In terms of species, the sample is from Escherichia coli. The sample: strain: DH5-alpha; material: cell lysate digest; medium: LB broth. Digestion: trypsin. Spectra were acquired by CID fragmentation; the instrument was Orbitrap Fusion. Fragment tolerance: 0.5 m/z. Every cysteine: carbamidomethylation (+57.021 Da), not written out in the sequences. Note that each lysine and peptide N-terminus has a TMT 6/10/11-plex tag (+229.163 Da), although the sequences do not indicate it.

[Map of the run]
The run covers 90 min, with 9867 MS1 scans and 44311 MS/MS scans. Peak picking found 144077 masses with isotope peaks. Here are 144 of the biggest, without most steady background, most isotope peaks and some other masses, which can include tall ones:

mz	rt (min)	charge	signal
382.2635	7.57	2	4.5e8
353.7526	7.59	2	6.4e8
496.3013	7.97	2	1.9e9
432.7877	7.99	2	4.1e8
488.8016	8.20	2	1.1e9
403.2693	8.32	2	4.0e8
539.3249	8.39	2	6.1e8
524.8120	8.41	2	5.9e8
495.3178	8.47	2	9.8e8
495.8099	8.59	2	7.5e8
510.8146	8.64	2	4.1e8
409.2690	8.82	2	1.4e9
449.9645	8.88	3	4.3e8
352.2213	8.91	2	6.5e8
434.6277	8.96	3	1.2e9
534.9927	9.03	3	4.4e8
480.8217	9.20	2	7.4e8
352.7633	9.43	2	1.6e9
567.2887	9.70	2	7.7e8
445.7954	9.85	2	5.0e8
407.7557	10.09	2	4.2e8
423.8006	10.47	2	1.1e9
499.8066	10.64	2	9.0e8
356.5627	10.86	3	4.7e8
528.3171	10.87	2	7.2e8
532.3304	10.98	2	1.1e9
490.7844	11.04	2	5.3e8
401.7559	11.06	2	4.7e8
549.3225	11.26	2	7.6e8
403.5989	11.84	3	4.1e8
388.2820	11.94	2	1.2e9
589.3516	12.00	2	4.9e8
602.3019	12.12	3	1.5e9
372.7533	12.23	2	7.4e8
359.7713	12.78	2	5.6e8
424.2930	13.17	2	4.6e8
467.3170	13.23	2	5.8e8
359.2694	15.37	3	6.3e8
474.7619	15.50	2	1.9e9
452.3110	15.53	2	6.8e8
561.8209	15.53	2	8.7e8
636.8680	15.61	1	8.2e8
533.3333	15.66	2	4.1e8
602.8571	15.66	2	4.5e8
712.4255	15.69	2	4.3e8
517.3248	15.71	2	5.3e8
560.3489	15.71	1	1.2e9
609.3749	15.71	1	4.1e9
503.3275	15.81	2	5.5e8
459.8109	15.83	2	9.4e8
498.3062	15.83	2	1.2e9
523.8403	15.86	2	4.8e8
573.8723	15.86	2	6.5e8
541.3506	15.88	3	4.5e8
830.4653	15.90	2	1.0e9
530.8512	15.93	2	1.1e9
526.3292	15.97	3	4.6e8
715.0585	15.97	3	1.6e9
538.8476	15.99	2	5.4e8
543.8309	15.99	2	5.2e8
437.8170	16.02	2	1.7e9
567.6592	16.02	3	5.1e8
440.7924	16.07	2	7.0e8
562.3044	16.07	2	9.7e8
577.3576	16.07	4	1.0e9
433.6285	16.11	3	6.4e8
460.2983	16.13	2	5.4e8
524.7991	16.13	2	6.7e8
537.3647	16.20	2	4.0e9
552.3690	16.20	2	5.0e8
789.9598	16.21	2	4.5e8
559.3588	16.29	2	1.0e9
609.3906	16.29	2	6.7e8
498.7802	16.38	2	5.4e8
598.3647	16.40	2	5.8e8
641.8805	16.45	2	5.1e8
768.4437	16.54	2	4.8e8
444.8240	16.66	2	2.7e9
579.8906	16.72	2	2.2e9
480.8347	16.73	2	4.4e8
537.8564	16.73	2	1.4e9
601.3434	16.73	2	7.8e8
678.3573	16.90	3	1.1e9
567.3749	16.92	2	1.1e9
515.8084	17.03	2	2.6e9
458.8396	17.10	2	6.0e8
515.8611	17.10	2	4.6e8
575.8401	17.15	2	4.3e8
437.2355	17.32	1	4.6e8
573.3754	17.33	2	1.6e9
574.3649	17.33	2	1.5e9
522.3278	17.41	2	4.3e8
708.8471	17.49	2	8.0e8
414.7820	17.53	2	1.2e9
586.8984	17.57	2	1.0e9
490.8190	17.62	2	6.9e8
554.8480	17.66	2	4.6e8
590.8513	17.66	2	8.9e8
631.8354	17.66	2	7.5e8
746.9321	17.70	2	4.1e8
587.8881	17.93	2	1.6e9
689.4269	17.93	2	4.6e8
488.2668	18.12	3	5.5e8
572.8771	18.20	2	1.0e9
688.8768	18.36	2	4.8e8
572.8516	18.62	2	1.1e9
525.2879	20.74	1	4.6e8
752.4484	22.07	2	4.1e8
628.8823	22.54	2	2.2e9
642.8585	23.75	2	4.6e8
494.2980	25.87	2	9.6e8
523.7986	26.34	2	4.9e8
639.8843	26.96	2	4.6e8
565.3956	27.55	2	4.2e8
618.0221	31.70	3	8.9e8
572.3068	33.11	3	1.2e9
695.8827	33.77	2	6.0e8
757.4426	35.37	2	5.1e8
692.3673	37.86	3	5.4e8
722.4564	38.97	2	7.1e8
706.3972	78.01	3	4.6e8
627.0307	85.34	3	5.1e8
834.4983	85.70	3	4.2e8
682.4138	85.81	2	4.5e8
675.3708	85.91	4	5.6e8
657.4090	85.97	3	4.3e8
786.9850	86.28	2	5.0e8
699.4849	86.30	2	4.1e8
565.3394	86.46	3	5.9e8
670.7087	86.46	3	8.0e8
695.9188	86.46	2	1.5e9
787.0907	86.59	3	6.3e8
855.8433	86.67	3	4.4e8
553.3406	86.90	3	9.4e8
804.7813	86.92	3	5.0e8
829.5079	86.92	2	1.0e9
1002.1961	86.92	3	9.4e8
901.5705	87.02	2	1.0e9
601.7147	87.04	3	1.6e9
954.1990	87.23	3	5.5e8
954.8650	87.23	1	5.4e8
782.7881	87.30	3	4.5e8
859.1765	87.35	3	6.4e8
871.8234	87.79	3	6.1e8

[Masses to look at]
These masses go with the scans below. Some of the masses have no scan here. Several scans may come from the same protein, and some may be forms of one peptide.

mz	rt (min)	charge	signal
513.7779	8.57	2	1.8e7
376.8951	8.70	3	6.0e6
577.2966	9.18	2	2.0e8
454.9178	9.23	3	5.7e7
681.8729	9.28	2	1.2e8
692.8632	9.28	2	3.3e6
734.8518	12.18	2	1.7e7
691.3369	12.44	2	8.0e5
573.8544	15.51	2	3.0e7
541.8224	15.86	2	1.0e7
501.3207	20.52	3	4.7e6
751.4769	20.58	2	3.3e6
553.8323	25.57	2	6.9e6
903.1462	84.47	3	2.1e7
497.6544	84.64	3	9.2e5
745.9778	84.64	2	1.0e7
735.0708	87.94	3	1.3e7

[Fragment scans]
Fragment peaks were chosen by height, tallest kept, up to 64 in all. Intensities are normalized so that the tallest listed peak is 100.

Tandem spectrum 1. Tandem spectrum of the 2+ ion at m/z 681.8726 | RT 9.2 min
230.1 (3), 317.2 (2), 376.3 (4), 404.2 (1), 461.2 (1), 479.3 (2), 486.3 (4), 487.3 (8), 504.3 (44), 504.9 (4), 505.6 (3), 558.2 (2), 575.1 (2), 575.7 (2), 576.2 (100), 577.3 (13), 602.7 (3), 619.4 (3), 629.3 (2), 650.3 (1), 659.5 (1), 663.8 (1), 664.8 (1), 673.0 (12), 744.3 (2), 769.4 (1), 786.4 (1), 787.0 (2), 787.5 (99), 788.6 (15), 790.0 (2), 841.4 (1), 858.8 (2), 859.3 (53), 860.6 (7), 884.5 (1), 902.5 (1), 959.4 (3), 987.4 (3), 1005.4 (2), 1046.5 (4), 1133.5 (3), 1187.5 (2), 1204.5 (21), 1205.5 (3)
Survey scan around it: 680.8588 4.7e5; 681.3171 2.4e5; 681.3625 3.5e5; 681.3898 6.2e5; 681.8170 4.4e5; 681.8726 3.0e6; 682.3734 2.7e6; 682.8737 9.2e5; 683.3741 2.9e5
Likeliest peptide: SSGDPADQK, very strong, 99%
From: Protein ElaB (elaB, P0AEH7)
Assigned peaks: y2 +QK = 504.3, y3 +D = 619.4, y5 +PA = 787.5, y8 +SGD = 1046.5, b1 +S = 317.2, b2 +S = 404.2, b3 +G = 461.2, b4 +D = 576.2, b6 +PA = 744.3, b7 +D = 859.3, b8 +Q = 987.4, y2-H2O = 486.3, y2-NH3 = 487.3, y5-H2O = 769.4, y6-H2O = 884.5, b7-H2O = 841.4, precursor-H2O++ = 673.0, b4 isotope = 577.3, y5 isotope = 788.6

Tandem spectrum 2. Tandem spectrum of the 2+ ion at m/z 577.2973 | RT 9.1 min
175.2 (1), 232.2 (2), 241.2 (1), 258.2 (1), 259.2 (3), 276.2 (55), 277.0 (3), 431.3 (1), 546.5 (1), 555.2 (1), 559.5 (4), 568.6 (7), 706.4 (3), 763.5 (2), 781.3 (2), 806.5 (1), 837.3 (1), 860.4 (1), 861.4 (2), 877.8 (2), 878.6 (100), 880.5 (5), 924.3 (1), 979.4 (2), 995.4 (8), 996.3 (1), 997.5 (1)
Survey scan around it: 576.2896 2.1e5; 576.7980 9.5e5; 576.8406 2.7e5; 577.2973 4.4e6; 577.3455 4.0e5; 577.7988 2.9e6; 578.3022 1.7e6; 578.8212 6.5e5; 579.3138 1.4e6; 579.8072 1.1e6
Likeliest peptide: SNQFGDTR, very strong, 99%
From: Protein ElaB (elaB, P0AEH7)
Assigned peaks: y1 +R = 175.2, y2 +T = 276.2, b3 +SNQ = 559.5, b4 +F = 706.4, b5 +G = 763.5, b6 +D = 878.6, b7 +T = 979.4, y2-NH3 = 259.2, b6-H2O = 860.4, b6-NH3 = 861.4

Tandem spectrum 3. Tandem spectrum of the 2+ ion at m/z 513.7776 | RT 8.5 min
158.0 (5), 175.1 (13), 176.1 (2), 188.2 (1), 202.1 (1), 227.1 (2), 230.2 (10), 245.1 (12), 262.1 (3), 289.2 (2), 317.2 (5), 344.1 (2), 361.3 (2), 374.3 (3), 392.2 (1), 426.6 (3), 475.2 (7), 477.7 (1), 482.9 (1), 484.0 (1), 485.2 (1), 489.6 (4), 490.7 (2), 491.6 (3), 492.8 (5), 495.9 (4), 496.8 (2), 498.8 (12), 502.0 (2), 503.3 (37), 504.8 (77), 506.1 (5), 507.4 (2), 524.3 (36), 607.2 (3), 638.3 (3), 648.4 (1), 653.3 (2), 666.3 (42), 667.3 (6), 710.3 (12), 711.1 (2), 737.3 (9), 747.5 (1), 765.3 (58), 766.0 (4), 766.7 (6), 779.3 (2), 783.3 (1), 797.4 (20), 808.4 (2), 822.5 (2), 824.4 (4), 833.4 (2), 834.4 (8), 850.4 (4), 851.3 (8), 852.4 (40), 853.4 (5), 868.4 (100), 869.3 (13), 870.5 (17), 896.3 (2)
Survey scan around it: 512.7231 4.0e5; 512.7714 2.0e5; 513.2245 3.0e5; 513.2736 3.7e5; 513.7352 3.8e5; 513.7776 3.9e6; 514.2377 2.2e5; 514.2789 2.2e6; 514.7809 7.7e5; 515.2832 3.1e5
Likeliest peptide: SGEYVSR, very strong, 99%
From: Elongation factor P (efp, P0A6N6)
Assigned peaks: y1 +R = 175.1, y2 +S = 262.1, y3 +V = 361.3, y4 +Y = 524.3, y6 +GE = 710.3, b1 +S = 317.2, b2 +G = 374.3, b3 +E = 503.3, b4 +Y = 666.3, b5 +V = 765.3, b6 +S = 852.4, y1-NH3 = 158.0, y2-NH3 = 245.1, y3-NH3 = 344.1, b6-H2O = 834.4, a1 = 289.2, a3 = 475.2, a4 = 638.3, a5 = 737.3, a6 = 824.4, precursor-H2O++ = 504.8, b4 isotope = 667.3, y6 isotope = 711.1, b6 isotope = 853.4

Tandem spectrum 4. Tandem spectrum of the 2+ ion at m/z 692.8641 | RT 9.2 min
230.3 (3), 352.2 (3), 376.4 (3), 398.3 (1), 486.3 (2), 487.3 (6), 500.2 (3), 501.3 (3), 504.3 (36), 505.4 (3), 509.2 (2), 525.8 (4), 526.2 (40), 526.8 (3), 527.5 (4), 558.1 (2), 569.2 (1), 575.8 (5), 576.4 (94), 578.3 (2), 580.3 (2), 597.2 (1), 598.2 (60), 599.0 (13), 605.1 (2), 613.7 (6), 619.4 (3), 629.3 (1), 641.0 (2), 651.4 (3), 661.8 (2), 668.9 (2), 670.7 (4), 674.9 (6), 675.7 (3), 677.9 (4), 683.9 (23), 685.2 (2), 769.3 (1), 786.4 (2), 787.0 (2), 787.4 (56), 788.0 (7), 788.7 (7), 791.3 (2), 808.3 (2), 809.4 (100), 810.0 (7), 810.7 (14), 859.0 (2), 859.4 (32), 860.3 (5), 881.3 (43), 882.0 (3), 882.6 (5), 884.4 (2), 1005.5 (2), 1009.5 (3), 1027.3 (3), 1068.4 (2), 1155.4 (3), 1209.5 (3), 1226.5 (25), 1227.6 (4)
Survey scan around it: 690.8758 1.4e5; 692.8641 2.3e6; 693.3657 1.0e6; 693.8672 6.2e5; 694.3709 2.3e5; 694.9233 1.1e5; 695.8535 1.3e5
Against scan 1, this peptide measures about 21.98 Da heavier. Recurring here: scan 1's y2, y3 and y5. Moved by the same mass: that scan's b4 to 598.2, b7 to 881.3, b8 to 1009.5.
Likeliest peptide: SSGDPADQK and a sodium ion in place of a proton (+21.982 Da), position not fixed by the fragments, strong, 90%
From: Protein ElaB (elaB, P0AEH7)
Assigned peaks: y2 +QK = 504.3, y3 +D = 619.4, y5 +PA = 787.4, b4 = 598.2, b7 +PAD = 881.3, b8 +Q = 1009.5, y2-H2O = 486.3, y2-NH3 = 487.3, precursor-H2O++ = 683.9, y2 isotope = 505.4, b4 isotope = 599.0

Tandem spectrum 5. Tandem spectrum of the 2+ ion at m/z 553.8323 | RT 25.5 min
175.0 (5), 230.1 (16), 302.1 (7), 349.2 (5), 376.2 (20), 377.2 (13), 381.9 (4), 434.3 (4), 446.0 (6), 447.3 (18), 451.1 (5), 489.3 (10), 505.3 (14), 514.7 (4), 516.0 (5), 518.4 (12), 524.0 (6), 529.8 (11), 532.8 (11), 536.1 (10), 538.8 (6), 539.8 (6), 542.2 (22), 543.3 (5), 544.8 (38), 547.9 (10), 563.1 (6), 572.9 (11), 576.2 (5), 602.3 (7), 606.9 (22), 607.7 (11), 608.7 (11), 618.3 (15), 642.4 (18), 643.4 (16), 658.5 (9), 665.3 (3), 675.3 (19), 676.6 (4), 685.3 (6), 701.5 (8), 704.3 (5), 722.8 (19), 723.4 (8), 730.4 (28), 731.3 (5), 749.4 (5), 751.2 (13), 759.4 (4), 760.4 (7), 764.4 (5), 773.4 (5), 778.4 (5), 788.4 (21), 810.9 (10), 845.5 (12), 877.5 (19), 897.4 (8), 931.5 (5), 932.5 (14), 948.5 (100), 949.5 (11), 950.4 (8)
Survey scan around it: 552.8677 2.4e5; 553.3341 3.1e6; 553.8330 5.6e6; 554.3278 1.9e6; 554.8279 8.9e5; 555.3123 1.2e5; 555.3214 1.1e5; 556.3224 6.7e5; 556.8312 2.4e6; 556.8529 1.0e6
Likeliest peptide: FGAIGIGSR, very strong, 99%
From: Protein MioC (mioC, P58208)
Assigned peaks: y1 +R = 175.0, y5 = 489.3, y6 +I = 602.3, y8 +GA = 730.4, b1 +F = 377.2, b2 +G = 434.3, b3 +A = 505.3, b4 +I = 618.3, b5 +G = 675.3, b6 +I = 788.4, b7 +G = 845.5, b8 +S = 932.5, y3-NH3 = 302.1, a1 = 349.2, a6 = 760.4, precursor-H2O++ = 544.8, y8 isotope = 731.3

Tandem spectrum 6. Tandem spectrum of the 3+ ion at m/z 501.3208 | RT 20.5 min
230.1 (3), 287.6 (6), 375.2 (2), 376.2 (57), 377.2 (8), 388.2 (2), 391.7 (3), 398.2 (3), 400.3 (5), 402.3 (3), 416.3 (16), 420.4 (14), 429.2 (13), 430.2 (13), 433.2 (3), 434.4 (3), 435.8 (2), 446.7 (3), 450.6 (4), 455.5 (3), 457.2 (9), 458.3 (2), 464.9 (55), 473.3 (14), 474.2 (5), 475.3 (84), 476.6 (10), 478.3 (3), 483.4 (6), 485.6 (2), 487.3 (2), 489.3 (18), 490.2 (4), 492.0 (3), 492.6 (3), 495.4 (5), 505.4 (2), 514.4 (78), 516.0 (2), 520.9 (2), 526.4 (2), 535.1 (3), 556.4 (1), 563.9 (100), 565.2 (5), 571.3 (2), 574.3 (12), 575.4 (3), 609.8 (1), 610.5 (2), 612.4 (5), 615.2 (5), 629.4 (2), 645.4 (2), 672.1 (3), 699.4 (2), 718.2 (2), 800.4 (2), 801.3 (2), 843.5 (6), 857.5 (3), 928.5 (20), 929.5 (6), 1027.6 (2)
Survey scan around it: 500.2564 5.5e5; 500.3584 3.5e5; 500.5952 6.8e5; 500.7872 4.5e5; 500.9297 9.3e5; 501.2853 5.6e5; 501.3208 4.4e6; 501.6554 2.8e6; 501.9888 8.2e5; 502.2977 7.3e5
Likeliest peptide: PATLSTGAVVK, very strong, 99%
From: Elongation factor P (efp, P0A6N6)
Assigned peaks: y1 +K = 376.2, y2 +V = 475.3, y3 +V = 574.3, y3++ = 287.6, y4 +A = 645.4, y6++ +TG = 402.3, b2 +PA = 398.2, b4 +TL = 612.4, b5 +S = 699.4, b6 +T = 800.4, b7 +G = 857.5, b7++ = 429.2, b8 +A = 928.5, b8++ = 464.9, b9 +V = 1027.6, b9++ = 514.4, b10++ +V = 563.9, b6-H2O++ = 391.7, b7-H2O++ = 420.4, y1 isotope = 377.2, y3 isotope = 575.4, b8 isotope = 929.5

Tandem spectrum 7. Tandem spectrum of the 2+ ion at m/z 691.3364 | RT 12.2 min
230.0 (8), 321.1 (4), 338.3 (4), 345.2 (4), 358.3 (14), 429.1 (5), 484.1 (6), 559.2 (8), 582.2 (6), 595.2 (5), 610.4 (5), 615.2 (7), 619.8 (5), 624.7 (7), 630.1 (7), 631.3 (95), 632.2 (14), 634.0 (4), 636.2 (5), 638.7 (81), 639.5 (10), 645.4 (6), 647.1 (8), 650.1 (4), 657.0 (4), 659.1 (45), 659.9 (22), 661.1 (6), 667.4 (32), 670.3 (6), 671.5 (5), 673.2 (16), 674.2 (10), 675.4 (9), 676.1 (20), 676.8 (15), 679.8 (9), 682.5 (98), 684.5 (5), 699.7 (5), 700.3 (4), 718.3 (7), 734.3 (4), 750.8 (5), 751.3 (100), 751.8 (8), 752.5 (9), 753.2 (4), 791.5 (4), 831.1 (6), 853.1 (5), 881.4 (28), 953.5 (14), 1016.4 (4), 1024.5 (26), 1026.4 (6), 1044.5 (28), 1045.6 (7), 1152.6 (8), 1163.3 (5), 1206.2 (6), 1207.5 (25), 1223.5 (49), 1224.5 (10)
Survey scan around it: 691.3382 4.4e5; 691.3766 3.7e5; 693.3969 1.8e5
Likeliest peptide: QASDSYYYR, very strong, 99%
From: Protein ElaB (elaB, P0AEH7)
Assigned peaks: y2 +YR = 338.3, y5 +SYY = 751.3, y7 +SD = 953.5, y8 +A = 1024.5, b1 +Q = 358.3, b4 +ASD = 631.3, b5 +S = 718.3, b6 +Y = 881.4, b7 +Y = 1044.5, b8 +Y = 1207.5, y2-NH3 = 321.1, y3-NH3 = 484.1, y5-NH3 = 734.3, b5-H2O = 700.3, b7-H2O = 1026.4, a7 = 1016.4, precursor-H2O++ = 682.5, b4 isotope = 632.2, b7 isotope = 1045.6

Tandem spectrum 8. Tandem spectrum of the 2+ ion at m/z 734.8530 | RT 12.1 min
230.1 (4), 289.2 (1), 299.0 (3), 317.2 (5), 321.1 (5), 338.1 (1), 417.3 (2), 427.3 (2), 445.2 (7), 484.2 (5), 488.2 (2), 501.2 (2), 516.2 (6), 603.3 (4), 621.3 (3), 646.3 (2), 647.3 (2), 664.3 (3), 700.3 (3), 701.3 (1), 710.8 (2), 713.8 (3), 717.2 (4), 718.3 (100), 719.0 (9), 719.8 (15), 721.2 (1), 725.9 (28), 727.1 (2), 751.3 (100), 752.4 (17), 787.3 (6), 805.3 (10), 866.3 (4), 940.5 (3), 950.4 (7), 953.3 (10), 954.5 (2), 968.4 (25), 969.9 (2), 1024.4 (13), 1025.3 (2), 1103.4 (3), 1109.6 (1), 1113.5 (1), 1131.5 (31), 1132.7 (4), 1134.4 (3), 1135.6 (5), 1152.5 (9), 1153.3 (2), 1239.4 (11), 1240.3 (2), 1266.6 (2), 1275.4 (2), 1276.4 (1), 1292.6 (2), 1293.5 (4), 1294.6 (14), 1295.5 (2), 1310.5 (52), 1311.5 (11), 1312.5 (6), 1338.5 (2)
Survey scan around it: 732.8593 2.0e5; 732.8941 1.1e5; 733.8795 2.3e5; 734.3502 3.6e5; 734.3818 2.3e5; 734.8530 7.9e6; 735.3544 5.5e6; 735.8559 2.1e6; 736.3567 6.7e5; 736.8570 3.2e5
Against scan 7, this peptide measures about 87.03 Da heavier. Shared peaks include scan 7's y5, y7 and y8. Shifted by that mass: that scan's b1 to 445.2 (b2 here), b4 to 718.3 (b5 here), b5 to 805.3 (b6 here), b6 to 968.4 (b7 here), b7 to 1131.5 (b8 here).
Likeliest peptide: SQASDSYYYR, very strong, 99%
From: Protein ElaB (elaB, P0AEH7)
Assigned peaks: y3 +YYR = 501.2, y4 +Y = 664.3, y5 +S = 751.3, y6 +D = 866.3, y7 +S = 953.3, y8 +A = 1024.4, y9 +Q = 1152.5, b1 +S = 317.2, b2 +Q = 445.2, b3 +A = 516.2, b4 +S = 603.3, b5 +D = 718.3, b6 +S = 805.3, b7 +Y = 968.4, b8 +Y = 1131.5, b9 +Y = 1294.6, y2-NH3 = 321.1, y3-NH3 = 484.2, y9-H2O = 1134.4, b5-H2O = 700.3, b6-H2O = 787.3, b7-H2O = 950.4, b8-H2O = 1113.5, a1 = 289.2, a2 = 417.3, a3 = 488.2, a7 = 940.5, a8 = 1103.4, precursor-H2O++ = 725.9, y5 isotope = 752.4, y7 isotope = 954.5, y8 isotope = 1025.3, b8 isotope = 1132.7, y9 isotope = 1153.3, b9 isotope = 1295.5

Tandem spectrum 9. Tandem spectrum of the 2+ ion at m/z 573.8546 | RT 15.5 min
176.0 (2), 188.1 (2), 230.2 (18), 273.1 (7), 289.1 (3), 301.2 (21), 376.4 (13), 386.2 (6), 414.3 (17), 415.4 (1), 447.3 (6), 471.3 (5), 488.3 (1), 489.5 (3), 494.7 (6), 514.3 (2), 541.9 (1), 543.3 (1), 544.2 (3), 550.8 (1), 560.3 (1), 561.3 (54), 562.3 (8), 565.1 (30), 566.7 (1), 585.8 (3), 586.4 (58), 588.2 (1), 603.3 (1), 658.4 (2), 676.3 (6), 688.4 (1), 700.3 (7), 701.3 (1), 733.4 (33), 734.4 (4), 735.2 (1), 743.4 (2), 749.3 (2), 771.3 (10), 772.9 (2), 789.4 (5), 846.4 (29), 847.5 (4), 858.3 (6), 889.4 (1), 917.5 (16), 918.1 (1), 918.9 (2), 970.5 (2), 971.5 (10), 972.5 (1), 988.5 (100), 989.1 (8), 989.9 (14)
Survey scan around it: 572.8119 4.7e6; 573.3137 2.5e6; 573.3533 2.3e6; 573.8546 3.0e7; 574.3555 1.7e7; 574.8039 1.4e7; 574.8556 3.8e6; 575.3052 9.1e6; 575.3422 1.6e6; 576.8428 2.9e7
Likeliest peptide: AIGDNAK, very strong, 99%
From: Elongation factor P (efp, P0A6N6)
Assigned peaks: y1 +K = 376.4, y2 +A = 447.3, y3 +N = 561.3, y4 +D = 676.3, y5 +G = 733.4, y6 +I = 846.4, b1 +A = 301.2, b2 +I = 414.3, b3 +G = 471.3, b4 +D = 586.4, b5 +N = 700.3, b6 +A = 771.3, y3-NH3 = 544.2, a1 = 273.1, a2 = 386.2, a6 = 743.4, precursor-H2O++ = 565.1, b2 isotope = 415.4, y3 isotope = 562.3, b5 isotope = 701.3, y5 isotope = 734.4, y6 isotope = 847.5

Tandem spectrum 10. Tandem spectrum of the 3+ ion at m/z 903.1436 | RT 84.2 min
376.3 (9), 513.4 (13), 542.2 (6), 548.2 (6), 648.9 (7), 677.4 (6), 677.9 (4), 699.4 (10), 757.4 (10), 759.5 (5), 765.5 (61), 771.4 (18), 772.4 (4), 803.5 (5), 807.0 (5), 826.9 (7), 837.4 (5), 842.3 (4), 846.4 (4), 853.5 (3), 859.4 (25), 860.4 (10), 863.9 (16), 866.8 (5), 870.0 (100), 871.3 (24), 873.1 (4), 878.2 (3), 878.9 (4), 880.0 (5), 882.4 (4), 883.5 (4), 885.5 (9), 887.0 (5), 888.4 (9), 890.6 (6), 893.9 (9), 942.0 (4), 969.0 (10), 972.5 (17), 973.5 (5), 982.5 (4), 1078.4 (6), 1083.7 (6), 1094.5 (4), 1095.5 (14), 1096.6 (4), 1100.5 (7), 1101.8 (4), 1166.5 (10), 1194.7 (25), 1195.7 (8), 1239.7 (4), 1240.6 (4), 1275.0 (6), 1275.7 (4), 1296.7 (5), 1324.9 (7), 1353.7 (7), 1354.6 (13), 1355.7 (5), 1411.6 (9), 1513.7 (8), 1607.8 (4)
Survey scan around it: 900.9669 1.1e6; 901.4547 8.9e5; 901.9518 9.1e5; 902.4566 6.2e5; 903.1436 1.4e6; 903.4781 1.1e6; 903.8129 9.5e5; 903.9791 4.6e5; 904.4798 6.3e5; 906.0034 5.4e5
Likeliest peptide: not identified

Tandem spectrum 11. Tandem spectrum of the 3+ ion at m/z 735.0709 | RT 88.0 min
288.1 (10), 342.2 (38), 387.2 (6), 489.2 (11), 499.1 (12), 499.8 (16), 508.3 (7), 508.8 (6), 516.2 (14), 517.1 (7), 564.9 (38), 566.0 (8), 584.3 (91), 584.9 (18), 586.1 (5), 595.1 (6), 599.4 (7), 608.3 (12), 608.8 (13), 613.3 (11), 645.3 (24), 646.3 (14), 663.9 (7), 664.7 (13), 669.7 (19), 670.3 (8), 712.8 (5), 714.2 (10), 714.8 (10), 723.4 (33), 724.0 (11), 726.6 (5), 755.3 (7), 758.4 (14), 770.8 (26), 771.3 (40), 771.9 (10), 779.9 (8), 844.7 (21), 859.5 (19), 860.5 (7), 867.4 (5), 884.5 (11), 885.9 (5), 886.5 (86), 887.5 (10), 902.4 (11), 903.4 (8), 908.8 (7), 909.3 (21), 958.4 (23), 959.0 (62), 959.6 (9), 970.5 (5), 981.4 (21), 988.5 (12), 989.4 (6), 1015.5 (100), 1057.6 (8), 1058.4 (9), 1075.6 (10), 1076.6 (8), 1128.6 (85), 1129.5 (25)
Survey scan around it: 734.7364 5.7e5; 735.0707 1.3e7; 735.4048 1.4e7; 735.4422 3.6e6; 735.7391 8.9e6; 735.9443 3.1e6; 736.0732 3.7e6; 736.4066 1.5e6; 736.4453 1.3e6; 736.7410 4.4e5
Likeliest peptide: IDDDLTLLSETLEEVLR, very strong, 99%
From: Protein ElaB (elaB, P0AEH7)
Assigned peaks: y2 +LR = 288.1, y3 +V = 387.2, y4 +E = 516.2, y5 +E = 645.3, y6 +L = 758.4, y7 +T = 859.5, y8 +E = 988.5, y9 +S = 1075.6, y10++ +L = 595.1, b6 = 902.4, b7 +L = 1015.5, b7++ = 508.3, b8 +L = 1128.6, b8++ = 564.9, b9++ +S = 608.8, b11++ +ET = 723.4, b12++ +L = 779.9, b13++ +E = 844.7, b15++ +EV = 959.0, y8-H2O = 970.5, b4-H2O = 670.3, b6-H2O = 884.5, b9-H2O++ = 599.4, b10-H2O++ = 663.9, y7 isotope = 860.5, y8 isotope = 989.4, y9 isotope = 1076.6, b8 isotope = 1129.5

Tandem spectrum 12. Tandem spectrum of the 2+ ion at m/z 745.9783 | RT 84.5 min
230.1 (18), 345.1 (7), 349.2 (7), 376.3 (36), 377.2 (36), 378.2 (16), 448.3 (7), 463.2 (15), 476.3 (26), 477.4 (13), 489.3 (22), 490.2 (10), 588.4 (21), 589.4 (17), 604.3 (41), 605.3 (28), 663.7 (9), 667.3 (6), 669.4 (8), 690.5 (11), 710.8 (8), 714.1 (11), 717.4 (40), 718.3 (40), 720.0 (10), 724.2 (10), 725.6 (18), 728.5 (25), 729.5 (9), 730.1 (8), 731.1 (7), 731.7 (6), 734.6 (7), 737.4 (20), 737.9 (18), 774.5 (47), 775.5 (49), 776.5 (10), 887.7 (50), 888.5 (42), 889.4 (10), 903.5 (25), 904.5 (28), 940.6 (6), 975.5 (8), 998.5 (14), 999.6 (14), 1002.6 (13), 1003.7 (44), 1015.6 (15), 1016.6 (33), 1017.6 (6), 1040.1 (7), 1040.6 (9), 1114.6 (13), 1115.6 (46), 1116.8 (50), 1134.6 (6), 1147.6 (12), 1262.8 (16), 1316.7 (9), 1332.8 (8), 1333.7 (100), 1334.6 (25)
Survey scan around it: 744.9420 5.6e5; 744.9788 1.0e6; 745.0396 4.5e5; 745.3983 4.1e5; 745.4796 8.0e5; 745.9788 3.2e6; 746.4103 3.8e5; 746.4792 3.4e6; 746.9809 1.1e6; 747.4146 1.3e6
Likeliest peptide: FVQIGEVIK, very strong, 99%
From: Elongation factor P (efp, P0A6N6)
Assigned peaks: y1 +K = 376.3, y2 +I = 489.3, y3 +V = 588.4, y4 +E = 717.4, y5 +G = 774.5, y6 +I = 887.7, y7 +Q = 1015.6, y8 +V = 1114.6, b1 +F = 377.2, b2 +V = 476.3, b3 +Q = 604.3, b6 +IGE = 903.5, b7 +V = 1002.6, b8 +I = 1115.6, y7-NH3 = 998.5, a1 = 349.2, a2 = 448.3, y2 isotope = 490.2

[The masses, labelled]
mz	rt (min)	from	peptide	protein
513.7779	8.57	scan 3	SGEYVSR	efp
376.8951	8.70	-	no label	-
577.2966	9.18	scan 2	SNQFGDTR	elaB
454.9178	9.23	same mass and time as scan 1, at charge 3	SSGDPADQK	elaB
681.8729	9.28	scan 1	SSGDPADQK	elaB
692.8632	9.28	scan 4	SSGDPADQK with a sodium ion in place of a proton (+21.982 Da) (unlocalised)	elaB
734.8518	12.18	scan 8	SQASDSYYYR	elaB
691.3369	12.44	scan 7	QASDSYYYR	elaB
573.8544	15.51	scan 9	AIGDNAK	efp
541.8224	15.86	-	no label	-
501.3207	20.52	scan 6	PATLSTGAVVK	efp
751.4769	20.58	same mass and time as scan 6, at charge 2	PATLSTGAVVK	efp
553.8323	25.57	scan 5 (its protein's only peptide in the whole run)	FGAIGIGSR	mioC (rests on one peptide)
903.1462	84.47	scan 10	no label	-
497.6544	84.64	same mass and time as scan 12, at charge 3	FVQIGEVIK	efp
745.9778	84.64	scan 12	FVQIGEVIK	efp
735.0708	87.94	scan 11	IDDDLTLLSETLEEVLR	elaB

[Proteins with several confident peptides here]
- Scans 1, 2, 4, 7, 8 and 11: 5 peptides of Protein ElaB (elaB, P0AEH7). These scans cover residues 2-35 and 55-64 of its 101 residues.
- Scans 3, 6, 9 and 12: 4 peptides of Elongation factor P (efp, P0A6N6). These scans cover residues 99-105, 153-163, 167-175 and 180-186 of its 188 residues.